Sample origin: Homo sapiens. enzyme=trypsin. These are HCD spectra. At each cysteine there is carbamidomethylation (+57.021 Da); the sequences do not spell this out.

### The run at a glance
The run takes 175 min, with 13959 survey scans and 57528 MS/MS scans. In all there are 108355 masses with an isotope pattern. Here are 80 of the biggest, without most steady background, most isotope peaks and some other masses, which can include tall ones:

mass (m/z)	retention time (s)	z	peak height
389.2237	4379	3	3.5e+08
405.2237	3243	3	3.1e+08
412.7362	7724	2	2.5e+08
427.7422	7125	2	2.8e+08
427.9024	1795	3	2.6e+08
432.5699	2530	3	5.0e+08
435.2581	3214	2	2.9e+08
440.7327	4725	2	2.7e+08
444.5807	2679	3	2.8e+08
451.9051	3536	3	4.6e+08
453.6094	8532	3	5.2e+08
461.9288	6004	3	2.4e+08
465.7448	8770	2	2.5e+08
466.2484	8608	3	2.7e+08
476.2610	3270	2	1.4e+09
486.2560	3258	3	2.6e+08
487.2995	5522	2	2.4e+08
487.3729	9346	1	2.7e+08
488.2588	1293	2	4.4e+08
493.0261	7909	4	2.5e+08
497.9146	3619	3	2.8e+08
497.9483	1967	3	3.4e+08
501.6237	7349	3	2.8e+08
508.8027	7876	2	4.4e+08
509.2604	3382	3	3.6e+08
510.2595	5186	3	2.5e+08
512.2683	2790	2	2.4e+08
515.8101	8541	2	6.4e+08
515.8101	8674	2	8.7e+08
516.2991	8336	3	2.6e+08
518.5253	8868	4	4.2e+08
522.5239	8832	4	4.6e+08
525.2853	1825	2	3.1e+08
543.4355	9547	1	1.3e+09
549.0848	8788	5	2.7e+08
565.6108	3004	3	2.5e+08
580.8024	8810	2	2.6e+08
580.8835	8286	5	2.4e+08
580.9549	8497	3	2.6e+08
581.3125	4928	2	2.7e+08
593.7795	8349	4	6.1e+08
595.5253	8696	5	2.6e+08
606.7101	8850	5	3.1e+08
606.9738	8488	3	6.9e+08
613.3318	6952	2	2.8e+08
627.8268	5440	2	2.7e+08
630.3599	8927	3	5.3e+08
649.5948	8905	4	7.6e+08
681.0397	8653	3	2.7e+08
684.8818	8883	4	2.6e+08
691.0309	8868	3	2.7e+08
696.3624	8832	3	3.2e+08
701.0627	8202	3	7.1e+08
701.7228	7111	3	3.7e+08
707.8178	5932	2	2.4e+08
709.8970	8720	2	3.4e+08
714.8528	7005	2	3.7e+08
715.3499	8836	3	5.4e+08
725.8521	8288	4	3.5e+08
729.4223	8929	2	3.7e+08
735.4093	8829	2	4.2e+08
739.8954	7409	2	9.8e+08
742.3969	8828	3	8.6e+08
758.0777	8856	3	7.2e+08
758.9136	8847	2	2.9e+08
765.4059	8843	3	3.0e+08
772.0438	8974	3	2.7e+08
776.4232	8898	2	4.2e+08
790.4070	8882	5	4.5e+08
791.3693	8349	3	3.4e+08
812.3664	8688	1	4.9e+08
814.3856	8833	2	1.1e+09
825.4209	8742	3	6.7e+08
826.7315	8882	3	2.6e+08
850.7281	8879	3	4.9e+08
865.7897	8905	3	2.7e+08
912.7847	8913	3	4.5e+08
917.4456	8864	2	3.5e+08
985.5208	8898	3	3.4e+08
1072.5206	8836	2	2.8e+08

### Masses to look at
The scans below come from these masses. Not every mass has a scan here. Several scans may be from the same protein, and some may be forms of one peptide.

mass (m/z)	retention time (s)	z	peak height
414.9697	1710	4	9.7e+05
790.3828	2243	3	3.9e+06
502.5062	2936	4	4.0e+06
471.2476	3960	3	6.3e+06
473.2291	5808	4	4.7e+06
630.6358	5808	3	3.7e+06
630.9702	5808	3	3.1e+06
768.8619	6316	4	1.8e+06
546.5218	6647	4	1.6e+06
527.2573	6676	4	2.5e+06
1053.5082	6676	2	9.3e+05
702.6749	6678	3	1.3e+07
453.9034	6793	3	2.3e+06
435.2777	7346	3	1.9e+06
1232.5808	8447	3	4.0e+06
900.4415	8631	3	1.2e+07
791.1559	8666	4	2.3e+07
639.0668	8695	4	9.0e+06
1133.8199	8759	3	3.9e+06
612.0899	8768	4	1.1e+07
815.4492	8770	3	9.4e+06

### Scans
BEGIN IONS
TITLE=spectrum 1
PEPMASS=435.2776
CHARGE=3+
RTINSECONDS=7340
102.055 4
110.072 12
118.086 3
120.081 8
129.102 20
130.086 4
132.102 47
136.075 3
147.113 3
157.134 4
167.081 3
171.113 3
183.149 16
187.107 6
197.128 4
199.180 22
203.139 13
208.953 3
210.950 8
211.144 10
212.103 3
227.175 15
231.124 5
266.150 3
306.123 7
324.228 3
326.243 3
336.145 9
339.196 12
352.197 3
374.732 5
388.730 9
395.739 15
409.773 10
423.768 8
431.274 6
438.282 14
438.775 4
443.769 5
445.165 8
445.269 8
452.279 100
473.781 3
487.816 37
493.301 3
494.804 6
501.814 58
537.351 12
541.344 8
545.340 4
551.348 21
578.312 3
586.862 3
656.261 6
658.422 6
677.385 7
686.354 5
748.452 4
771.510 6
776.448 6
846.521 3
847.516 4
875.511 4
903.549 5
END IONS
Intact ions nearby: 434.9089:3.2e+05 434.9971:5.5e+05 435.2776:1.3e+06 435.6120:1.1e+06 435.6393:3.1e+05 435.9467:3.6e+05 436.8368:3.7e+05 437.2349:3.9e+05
Sequence: ILVLRNHGVVAL [very strong, 99%]
Fragment annotation: immonium H 110.072 | y1 132.102 | int(VA) 171.113 | a2 199.180 | y2 203.139 | b2 227.175 | b3 326.243 | b7(2+) 423.768 | b8-NH3(2+) 443.769 | b8(2+) 452.279 | b9-NH3(2+) 493.301 | b9(2+) 501.814 | b10(2+) 551.348 | b11(2+) 586.862 | b7 846.521 | b8 903.549

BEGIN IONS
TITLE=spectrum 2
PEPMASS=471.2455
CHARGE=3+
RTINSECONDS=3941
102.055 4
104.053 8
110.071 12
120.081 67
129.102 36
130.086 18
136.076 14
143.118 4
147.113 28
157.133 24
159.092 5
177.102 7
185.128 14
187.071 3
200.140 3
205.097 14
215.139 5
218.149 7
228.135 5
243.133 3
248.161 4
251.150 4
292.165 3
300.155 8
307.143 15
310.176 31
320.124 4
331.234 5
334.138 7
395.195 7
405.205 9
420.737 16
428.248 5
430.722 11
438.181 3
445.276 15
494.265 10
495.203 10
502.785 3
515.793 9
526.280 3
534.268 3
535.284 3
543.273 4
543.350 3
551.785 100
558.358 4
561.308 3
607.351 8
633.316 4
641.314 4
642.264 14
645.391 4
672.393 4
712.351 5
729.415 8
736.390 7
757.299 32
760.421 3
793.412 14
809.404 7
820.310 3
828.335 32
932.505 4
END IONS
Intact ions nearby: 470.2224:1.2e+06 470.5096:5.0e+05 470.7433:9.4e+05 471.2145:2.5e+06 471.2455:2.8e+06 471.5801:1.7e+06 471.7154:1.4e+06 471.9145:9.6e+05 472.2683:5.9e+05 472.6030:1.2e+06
Sequence: NDLHTADSLNLAK [very strong, 99%]
Fragment annotation: immonium H 110.071 | y1-H2O 129.102 | y1-NH3 130.086 | y1 147.113 | y2-H2O 200.140 | y2 218.149 | y3 331.234 | y4-NH3 428.248 | y4 445.276 | y10-H2O(2+) 526.280 | y10(2+) 535.284 | y5 558.358 | b12(2+) 633.316 | y6 645.391 | y7 760.421 | y9 932.505

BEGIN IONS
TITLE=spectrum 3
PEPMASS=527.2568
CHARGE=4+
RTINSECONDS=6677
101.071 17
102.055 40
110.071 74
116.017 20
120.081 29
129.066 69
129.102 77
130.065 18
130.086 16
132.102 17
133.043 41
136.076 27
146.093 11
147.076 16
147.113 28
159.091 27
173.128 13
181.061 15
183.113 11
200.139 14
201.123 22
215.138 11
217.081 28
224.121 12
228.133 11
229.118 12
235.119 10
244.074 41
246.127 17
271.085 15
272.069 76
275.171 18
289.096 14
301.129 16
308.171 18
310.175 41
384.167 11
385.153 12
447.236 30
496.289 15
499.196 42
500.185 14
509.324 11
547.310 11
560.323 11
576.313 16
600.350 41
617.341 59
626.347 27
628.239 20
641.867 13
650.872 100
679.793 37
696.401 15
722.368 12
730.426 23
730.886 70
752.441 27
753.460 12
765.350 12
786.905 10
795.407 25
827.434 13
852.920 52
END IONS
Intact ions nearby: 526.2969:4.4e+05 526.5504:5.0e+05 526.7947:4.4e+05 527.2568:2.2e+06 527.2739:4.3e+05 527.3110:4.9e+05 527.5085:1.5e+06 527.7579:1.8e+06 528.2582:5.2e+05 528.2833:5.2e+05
Sequence: QCIDECTARIEIGLHYK [very strong, 99%]
Fragment annotation: a1 101.071 | immonium E 102.055 | immonium H 110.071 | y1-H2O 129.102 | y1-NH3 130.086 | immonium C(cam) 133.043 | immonium Y 136.076 | y2-NH3(2+) 147.076 | y1 147.113 | int(ID-CO) 201.123 | y3(2+) 224.121 | int(ID) 229.118 | b2-H2O 271.085 | b2-NH3 272.069 | b2 289.096 | int(HY) 301.129 | int(GLH) 308.171 | y2 310.175 | b3-H2O 384.167 | b3-NH3 385.153 | y3 447.236 | b4-H2O 499.196 | b4-NH3 500.185 | y4 560.323 | y10(2+) 600.350 | y5 617.341 | b5-H2O 628.239 | y11-H2O(2+) 641.867 | y11(2+) 650.872 | b11-H2O(2+) 679.793 | y12-NH3(2+) 722.368 | y6 730.426 | y12(2+) 730.886 | y13-NH3(2+) 786.905 | y13(2+) 795.407 | y14(2+) 852.920

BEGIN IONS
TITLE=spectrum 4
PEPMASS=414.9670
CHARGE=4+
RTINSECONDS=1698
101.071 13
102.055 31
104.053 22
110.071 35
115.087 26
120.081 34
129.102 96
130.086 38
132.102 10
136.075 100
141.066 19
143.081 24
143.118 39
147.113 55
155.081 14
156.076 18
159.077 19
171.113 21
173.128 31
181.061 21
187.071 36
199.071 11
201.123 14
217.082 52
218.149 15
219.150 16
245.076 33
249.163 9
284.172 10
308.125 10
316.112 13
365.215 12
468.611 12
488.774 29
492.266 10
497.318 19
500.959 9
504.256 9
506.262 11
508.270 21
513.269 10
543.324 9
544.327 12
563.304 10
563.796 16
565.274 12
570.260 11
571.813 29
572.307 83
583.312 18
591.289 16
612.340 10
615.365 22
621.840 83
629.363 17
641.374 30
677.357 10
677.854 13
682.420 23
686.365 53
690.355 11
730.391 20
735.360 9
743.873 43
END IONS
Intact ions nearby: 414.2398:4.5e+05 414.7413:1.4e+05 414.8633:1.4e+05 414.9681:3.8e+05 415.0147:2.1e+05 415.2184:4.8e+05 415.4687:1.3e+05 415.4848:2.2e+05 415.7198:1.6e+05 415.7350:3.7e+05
Sequence: VADEVQRSMGSPRPK [very strong, 99%]
Fragment annotation: immonium Q 101.071 | immonium E 102.055 | immonium M 104.053 | y1-H2O 129.102 | y1-NH3 130.086 | a2 143.118 | y1 147.113 | b2 171.113 | y4(2+) 249.163 | int(ADE) 316.112 | y4 497.318 | b14(3+) 504.256 | y9(2+) 508.270 | y10-H2O(2+) 563.304 | y10-NH3(2+) 563.796 | y10(2+) 572.307 | y11(2+) 621.840 | y6 641.374 | y12-H2O(2+) 677.357 | y12-NH3(2+) 677.854 | y12(2+) 686.365 | y13-NH3(2+) 735.360 | y13(2+) 743.873

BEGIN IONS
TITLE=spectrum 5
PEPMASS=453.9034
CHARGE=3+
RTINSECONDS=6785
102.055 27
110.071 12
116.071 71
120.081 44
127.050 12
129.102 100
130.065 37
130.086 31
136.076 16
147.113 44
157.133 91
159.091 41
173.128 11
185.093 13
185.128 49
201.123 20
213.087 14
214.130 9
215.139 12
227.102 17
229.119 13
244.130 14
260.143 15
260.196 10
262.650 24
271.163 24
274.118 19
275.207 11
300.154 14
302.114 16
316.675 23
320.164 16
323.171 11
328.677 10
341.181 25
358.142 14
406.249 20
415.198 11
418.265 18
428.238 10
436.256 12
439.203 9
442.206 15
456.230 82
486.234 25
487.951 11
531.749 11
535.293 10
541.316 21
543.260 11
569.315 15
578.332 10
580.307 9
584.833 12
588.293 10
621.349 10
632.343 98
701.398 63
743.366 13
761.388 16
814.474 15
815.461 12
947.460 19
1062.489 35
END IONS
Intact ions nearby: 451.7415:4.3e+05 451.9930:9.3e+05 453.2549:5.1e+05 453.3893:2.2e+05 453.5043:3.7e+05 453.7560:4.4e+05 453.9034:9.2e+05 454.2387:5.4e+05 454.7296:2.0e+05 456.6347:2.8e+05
Sequence: IAIDWEPEMKK [very strong, 99%]
Fragment annotation: immonium E 102.055 | y1-H2O 129.102 | y1-NH3 130.086 | y1 147.113 | a2 157.133 | immonium W 159.091 | b2 185.128 | y2 275.207 | int(AID) 300.154 | y5(2+) 316.675 | int(PEM) 358.142 | y3 406.249 | int(IDW) 415.198 | int(AIDW) 486.234 | y8(2+) 531.749 | y4 535.293 | y9(2+) 588.293 | y5 632.343 | y6-H2O 743.366 | y6 761.388 | y7 947.460 | y8 1062.489

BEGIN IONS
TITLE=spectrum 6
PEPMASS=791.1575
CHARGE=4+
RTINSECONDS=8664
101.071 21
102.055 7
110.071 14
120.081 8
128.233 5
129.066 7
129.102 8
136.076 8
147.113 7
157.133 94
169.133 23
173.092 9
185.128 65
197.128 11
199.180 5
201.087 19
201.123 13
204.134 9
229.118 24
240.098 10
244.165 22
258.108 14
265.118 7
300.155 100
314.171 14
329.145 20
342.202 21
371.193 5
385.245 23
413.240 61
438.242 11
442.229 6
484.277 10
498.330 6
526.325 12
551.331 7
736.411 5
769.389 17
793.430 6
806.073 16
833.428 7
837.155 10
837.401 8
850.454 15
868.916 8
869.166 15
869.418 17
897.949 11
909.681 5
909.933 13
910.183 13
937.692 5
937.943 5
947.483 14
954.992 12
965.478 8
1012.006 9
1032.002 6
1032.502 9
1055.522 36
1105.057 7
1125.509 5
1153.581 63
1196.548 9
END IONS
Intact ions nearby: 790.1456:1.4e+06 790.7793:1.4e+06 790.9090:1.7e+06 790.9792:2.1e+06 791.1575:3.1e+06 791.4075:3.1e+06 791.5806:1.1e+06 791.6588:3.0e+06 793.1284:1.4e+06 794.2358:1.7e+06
Sequence: none found

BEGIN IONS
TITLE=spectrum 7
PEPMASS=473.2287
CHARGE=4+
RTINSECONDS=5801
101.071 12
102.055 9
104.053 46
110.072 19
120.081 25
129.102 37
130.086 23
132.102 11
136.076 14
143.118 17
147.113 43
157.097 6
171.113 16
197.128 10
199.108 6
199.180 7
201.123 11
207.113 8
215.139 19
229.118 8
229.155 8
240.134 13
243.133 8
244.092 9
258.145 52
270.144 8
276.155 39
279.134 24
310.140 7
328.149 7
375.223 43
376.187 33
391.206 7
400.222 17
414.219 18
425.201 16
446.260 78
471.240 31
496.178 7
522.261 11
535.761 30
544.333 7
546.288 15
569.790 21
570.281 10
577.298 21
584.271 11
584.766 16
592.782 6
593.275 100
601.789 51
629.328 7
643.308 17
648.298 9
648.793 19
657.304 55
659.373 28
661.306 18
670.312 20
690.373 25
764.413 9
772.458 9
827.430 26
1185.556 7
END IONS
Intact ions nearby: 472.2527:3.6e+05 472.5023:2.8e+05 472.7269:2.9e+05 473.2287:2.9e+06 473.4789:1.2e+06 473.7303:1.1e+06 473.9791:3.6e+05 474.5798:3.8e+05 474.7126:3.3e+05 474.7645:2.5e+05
Sequence: SFRWLHNEDQMAVEK [very strong, 99%]
Fragment annotation: immonium Q 101.071 | immonium E 102.055 | immonium M 104.053 | immonium H 110.072 | immonium F 120.081 | y1-H2O 129.102 | y1-NH3 130.086 | int(AV-CO) 143.118 | y1 147.113 | int(AV) 171.113 | int(VE-CO) 201.123 | a2 207.113 | int(VE) 229.118 | int(NE) 244.092 | y2-H2O 258.145 | y2 276.155 | y3 375.223 | b3 391.206 | b6(2+) 414.219 | y4 446.260 | b7(2+) 471.240 | int(HNED) 496.178 | b8(2+) 535.761 | b9-H2O(2+) 584.271 | b9-NH3(2+) 584.766 | b9(2+) 593.275 | b10-H2O(2+) 648.298 | b10-NH3(2+) 648.793 | b10(2+) 657.304 | b5 690.373 | b6 827.430

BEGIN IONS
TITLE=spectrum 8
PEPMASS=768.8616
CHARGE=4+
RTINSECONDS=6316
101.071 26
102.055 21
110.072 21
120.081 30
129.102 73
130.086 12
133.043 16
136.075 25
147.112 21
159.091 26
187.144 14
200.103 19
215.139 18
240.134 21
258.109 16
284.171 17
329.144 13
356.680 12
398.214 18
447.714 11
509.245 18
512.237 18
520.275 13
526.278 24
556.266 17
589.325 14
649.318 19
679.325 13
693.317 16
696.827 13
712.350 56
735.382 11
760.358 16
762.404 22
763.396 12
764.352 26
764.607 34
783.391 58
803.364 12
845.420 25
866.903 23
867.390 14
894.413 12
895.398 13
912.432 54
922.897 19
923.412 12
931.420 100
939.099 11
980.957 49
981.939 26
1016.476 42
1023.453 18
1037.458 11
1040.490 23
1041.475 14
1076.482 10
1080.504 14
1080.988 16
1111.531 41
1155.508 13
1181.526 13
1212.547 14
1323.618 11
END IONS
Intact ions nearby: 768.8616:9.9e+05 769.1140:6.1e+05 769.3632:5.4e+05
Sequence: KEYVELCDAAGRPDQEVAQEAWQNHK via the M+1 peak [very strong, 99%]
Fragment annotation: immonium Q 101.071 | immonium E 102.055 | immonium H 110.072 | y1-H2O 129.102 | y1-NH3 130.086 | immonium C(cam) 133.043 | immonium Y 136.075 | y1 147.112 | immonium W 159.091 | int(AQ) 200.103 | b2-H2O 240.134 | int(QE) 258.109 | y2 284.171 | int(AQE) 329.144 | y5(2+) 356.680 | y3 398.214 | y7-H2O(2+) 447.714 | y4-NH3 509.245 | y8-NH3(2+) 512.237 | b4 520.275 | y4 526.278 | y9(2+) 556.266 | b5 649.318 | b12(2+) 696.827 | y5 712.350 | b6 762.404 | precursor-NH3(4+) 764.352 | precursor-NH3(4+) 13C 764.607 | y6 783.391 | b15(2+) 866.903 | y7-H2O 894.413 | y7-NH3 895.398 | y7 912.432 | b16-NH3(2+) 922.897 | b16(2+) 931.420 | b17(2+) 980.957 | b18(2+) 1016.476 | y8-NH3 1023.453 | b8 1037.458 | y8 1040.490 | b19(2+) 1080.504 | y9 1111.531 | y20(2+) 1155.508

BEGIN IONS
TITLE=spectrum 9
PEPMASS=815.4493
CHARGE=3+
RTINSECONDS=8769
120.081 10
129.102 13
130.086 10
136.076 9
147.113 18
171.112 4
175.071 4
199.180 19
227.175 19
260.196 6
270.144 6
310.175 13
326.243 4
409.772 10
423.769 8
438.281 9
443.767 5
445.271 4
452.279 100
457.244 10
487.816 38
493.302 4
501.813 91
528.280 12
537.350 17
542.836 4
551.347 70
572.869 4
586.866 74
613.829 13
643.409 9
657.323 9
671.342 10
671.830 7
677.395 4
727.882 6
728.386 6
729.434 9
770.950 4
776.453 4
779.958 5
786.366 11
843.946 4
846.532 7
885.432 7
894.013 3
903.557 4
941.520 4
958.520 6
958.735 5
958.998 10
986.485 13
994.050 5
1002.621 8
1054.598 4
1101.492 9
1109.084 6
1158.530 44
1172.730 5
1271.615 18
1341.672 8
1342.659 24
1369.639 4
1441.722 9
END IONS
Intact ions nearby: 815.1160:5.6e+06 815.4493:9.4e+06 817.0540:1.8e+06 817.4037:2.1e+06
Sequence: ILVLRNHGVVALGDTVEEAFYK via the M+1 peak [very strong, 99%]
Fragment annotation: immonium F 120.081 | y1-H2O 129.102 | y1-NH3 130.086 | immonium Y 136.076 | y1 147.113 | int(VA) 171.112 | a2 199.180 | b2 227.175 | y2 310.175 | b3 326.243 | b7(2+) 423.769 | b8-NH3(2+) 443.767 | b8(2+) 452.279 | y3 457.244 | b9-NH3(2+) 493.302 | b9(2+) 501.813 | y4 528.280 | b10-NH3(2+) 542.836 | b10(2+) 551.347 | b11(2+) 586.866 | b12(2+) 643.409 | y5 657.323 | y12(2+) 671.830 | b14(2+) 729.434 | b15-H2O(2+) 770.950 | b15(2+) 779.958 | y6 786.366 | b7 846.532 | y7 885.432 | b17(2+) 894.013 | b8 903.557 | y8 986.485 | b19(2+) 994.050 | b9 1002.621 | y20(2+) 1109.084 | y10 1158.530 | b11 1172.730 | y11 1271.615 | y12 1342.659 | y13 1441.722

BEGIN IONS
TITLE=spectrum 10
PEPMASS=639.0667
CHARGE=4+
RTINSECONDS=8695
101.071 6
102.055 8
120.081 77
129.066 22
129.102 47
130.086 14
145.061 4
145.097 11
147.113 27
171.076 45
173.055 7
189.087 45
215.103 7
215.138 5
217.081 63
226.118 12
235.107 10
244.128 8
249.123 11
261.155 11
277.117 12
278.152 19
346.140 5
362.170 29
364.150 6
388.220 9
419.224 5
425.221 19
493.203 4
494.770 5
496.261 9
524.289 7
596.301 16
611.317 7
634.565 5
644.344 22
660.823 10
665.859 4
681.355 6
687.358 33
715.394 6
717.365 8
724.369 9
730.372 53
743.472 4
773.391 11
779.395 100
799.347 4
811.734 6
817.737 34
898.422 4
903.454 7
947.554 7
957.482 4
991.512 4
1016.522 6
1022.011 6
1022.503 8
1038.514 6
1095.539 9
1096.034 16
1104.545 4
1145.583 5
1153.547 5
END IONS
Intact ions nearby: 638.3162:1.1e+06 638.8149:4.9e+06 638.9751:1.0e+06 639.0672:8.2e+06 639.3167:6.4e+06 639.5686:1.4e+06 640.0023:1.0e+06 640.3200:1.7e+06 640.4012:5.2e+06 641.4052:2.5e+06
Sequence: not identified

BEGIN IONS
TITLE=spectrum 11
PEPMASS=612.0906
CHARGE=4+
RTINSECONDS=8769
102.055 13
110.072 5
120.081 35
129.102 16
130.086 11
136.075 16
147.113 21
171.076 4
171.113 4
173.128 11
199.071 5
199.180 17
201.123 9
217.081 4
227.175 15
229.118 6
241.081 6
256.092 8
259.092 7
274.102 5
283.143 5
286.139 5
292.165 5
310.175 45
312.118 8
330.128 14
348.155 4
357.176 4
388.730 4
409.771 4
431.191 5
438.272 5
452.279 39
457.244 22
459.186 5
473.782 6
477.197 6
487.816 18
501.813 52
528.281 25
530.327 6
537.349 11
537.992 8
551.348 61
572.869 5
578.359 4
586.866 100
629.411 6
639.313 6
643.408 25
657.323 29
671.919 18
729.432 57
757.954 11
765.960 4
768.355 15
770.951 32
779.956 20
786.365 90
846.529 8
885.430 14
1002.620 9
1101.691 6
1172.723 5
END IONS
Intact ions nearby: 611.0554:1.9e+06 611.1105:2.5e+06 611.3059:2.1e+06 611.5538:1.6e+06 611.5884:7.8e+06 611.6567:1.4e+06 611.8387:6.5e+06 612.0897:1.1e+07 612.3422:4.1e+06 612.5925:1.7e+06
Sequence: ILVLRNHGVVALGDTVEEAFYK via the M+2 peak [very strong, 99%]
Fragment annotation: immonium E 102.055 | immonium H 110.072 | immonium F 120.081 | y1-H2O 129.102 | y1-NH3 130.086 | immonium Y 136.075 | y1 147.113 | int(VA) 171.113 | int(TV-CO) 173.128 | int(DT-H2O) 199.071 | a2 199.180 | int(TV) 201.123 | int(DT) 217.081 | b2 227.175 | int(VE) 229.118 | int(EE-H2O) 241.081 | int(GDT-H2O) 256.092 | int(EE) 259.092 | int(GDT) 274.102 | int(LGD) 286.139 | y2-H2O 292.165 | y2 310.175 | int(EEA-H2O) 312.118 | int(EEA) 330.128 | int(EAF) 348.155 | int(ALGD) 357.176 | b8(2+) 452.279 | y3 457.244 | int(EEAF) 477.197 | b9(2+) 501.813 | y4 528.281 | b10(2+) 551.348 | b11(2+) 586.866 | y5-H2O 639.313 | b12(2+) 643.408 | y5 657.323 | b13(2+) 671.919 | b14(2+) 729.432 | y6-H2O 768.355 | b15-H2O(2+) 770.951 | b15(2+) 779.956 | y6 786.365 | b7 846.529 | y7 885.430 | b9 1002.620 | b10 1101.691 | b11 1172.723

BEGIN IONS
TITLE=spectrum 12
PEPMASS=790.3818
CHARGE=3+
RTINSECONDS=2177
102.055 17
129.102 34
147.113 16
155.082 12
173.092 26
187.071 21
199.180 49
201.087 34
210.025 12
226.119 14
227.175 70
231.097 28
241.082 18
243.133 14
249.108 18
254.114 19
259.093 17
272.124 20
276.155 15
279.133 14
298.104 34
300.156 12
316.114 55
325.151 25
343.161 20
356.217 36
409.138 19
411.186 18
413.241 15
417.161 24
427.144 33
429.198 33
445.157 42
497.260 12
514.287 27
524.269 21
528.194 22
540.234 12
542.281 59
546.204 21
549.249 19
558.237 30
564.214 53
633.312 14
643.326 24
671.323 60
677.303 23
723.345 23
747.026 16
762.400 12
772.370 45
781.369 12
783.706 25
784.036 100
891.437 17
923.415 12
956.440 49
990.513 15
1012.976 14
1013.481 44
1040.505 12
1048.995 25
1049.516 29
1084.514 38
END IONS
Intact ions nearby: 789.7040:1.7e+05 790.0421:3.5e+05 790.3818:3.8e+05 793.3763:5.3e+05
Sequence: EAAALGSRGSCSTEVEKETQEK via the M+2 peak [strong, 90%]
Fragment annotation: a1 102.055 | y1-H2O 129.102 | y1 147.113 | a2 173.092 | b2 201.087 | b3-H2O 254.114 | b3 272.124 | y2 276.155 | b4-H2O 325.151 | b4 343.161 | y6 762.400 | precursor-H2O(3+) 783.706 | precursor-NH3(3+) 784.036 | y7 891.437 | b18-NH3(2+) 923.415 | y17(2+) 956.440 | y8 990.513 | y18(2+) 1012.976 | y18(2+) 13C 1013.481

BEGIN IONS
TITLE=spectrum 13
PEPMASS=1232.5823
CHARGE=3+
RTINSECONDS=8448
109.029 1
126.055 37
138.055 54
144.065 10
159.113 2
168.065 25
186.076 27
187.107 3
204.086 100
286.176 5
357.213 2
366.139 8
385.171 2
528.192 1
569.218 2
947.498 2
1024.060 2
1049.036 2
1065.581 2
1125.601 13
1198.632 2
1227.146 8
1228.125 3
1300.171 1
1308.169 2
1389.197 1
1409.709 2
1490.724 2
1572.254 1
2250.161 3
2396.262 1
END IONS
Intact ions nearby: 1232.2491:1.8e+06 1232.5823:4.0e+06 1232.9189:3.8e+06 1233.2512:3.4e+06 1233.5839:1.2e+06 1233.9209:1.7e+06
Sequence: none found

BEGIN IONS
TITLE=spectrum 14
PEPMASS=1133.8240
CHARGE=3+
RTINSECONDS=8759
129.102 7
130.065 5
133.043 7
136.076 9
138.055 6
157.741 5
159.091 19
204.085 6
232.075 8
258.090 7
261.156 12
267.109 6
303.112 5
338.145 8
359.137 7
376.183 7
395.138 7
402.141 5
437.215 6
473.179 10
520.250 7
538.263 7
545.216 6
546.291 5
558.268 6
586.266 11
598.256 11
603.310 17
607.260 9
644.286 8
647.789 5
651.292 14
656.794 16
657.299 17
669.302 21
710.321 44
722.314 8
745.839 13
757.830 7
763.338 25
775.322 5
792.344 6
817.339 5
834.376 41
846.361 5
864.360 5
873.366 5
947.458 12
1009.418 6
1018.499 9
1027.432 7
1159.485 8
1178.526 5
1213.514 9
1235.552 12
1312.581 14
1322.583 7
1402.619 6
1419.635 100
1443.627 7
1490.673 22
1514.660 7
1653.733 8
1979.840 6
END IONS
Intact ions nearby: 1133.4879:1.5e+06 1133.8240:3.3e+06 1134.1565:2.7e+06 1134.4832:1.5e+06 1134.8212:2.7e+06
Sequence: EHAVTMPCTWVMACAYAPSGCAIACGGLDNK via the M+1 peak [very strong, 99%]
Fragment annotation: y1-H2O 129.102 | immonium C(cam) 133.043 | immonium Y 136.076 | immonium W 159.091 | int(AC) 232.075 | int(PC) 258.090 | y2 261.156 | b2 267.109 | int(ACA) 303.112 | b3 338.145 | int(PCT) 359.137 | y3 376.183 | int(CAY) 395.138 | int(PSGC) 402.141 | b4 437.215 | int(PSGCA) 473.179 | b5-H2O 520.250 | b5 538.263 | int(PCTW) 545.216 | y5 546.291 | int(PSGCAI) 586.266 | b10-H2O(2+) 598.256 | y6 603.310 | b10(2+) 607.260 | int(PCTWV) 644.286 | b11-H2O(2+) 647.789 | b6-H2O 651.292 | b11(2+) 656.794 | b11(2+) 13C 657.299 | b6 669.302 | y14(2+) 710.321 | b12(2+) 722.314 | y15(2+) 745.839 | b13(2+) 757.830 | y7 763.338 | int(PCTWVM) 775.322 | y8 834.376 | b15-H2O(2+) 864.360 | b15(2+) 873.366 | y9 947.458 | b9-H2O 1009.418 | y10 1018.499 | b9 1027.432 | y11 1178.526 | b10 1213.514 | y12 1235.552 | b11 1312.581 | y13 1322.583 | y14-NH3 1402.619 | y14 1419.635 | b12 1443.627 | y15 1490.673 | b13 1514.660 | y16 1653.733 | b17 1979.840

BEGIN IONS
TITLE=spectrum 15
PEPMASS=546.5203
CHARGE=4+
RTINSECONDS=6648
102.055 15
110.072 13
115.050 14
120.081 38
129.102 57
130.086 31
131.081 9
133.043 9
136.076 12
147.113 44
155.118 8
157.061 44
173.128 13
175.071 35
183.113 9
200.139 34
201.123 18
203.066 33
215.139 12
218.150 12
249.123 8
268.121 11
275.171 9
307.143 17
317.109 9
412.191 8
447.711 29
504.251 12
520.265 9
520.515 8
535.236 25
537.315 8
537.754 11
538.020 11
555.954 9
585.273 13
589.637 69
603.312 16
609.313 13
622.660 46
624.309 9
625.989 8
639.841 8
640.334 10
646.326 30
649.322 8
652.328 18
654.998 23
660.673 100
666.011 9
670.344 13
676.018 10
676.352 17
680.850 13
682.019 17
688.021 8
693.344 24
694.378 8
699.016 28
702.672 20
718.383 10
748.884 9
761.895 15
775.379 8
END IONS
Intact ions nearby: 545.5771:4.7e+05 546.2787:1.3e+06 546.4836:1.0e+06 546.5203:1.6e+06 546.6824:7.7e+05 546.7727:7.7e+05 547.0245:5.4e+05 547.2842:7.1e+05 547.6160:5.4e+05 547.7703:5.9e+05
Sequence: SDNVTRACSFIREAATQGAK via the M+1 peak [strong, 95%]
Fragment annotation: immonium E 102.055 | immonium F 120.081 | y1-H2O 129.102 | y1-NH3 130.086 | immonium C(cam) 133.043 | y1 147.113 | a2 175.071 | y2-H2O 200.139 | y2-NH3 201.123 | b2 203.066 | y2 218.150 | y3 275.171 | b3 317.109 | y15(3+) 555.954 | y16(3+) 589.637 | y17(3+) 622.660 | y12(2+) 639.841 | y18(3+) 660.673 | y19(3+) 699.016

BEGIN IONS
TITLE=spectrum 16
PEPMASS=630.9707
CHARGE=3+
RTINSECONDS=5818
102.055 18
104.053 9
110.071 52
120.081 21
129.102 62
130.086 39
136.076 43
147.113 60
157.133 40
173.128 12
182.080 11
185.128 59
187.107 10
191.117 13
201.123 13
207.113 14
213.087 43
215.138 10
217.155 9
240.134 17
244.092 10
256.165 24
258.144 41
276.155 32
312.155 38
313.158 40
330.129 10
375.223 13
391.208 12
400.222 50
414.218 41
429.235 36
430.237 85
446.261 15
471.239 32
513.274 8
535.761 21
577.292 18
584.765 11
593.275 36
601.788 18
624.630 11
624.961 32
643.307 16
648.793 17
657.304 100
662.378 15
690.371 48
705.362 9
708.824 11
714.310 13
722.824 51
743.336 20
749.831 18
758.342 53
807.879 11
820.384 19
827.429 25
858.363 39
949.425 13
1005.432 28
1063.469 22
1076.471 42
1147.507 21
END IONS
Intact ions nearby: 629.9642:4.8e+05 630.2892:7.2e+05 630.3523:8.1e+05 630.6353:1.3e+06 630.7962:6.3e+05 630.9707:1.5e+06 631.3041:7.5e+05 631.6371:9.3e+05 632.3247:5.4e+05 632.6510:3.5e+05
Sequence: SFRWLHNEDQMAVEK via the M+1 peak [very strong, 99%]
Fragment annotation: immonium E 102.055 | immonium M 104.053 | immonium H 110.071 | immonium F 120.081 | y1-H2O 129.102 | y1-NH3 130.086 | y1 147.113 | a2 207.113 | int(NE) 244.092 | y2-H2O 258.144 | y2 276.155 | y3 375.223 | b3 391.208 | b6(2+) 414.218 | y4-NH3 429.235 | y4 446.261 | b7(2+) 471.239 | b8(2+) 535.761 | b4 577.292 | b9-NH3(2+) 584.765 | b9(2+) 593.275 | precursor-H2O(3+) 624.630 | precursor-NH3(3+) 624.961 | b10-NH3(2+) 648.793 | b10(2+) 657.304 | a5 662.378 | b5 690.371 | y6 705.362 | b11-NH3(2+) 714.310 | b11(2+) 722.824 | b12-NH3(2+) 749.831 | b12(2+) 758.342 | b13(2+) 807.879 | y7 820.384 | b6 827.429 | y8 949.425 | y9 1063.469

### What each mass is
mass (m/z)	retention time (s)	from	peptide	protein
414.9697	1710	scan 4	VADEVQRSMGSPRPK	ADD2
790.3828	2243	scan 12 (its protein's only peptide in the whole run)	EAAALGSRGSCSTEVEKETQEK via the M+2 peak	ATP6V1G1 (rests on one peptide)
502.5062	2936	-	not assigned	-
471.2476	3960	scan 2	NDLHTADSLNLAK	ADD2
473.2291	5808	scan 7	SFRWLHNEDQMAVEK	TALDO1
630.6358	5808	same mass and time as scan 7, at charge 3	SFRWLHNEDQMAVEK	TALDO1
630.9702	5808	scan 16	SFRWLHNEDQMAVEK via the M+1 peak	TALDO1
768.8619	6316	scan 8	KEYVELCDAAGRPDQEVAQEAWQNHK via the M+1 peak	USP11
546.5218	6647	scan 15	SDNVTRACSFIREAATQGAK via the M+1 peak	NIT2
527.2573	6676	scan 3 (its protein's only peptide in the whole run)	QCIDECTARIEIGLHYK	LYRM1 (rests on one peptide)
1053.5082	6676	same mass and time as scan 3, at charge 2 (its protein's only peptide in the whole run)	QCIDECTARIEIGLHYK	LYRM1 (rests on one peptide)
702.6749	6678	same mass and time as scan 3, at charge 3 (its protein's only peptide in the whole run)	QCIDECTARIEIGLHYK	LYRM1 (rests on one peptide)
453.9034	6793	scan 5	IAIDWEPEMKK	USP11
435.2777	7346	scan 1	ILVLRNHGVVAL	ADD2
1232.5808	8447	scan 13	not assigned	-
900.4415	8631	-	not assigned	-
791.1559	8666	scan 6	not assigned	-
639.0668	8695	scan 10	not assigned	-
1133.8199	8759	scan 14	EHAVTMPCTWVMACAYAPSGCAIACGGLDNK via the M+1 peak	GNB5
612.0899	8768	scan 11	ILVLRNHGVVALGDTVEEAFYK via the M+2 peak	ADD2
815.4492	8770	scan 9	ILVLRNHGVVALGDTVEEAFYK via the M+1 peak	ADD2

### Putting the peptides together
- Scans 1, 2, 4, 9 and 11: 4 peptides of Beta-adducin (ADD2, P35612). These scans cover residues 116-128, 284-305 and 445-459 of its 726 residues.
- Scans 5 and 8: 2 peptides of Ubiquitin carboxyl-terminal hydrolase 11 (USP11, P51784). These scans cover residues 422-447 and 743-753 of its 963 residues.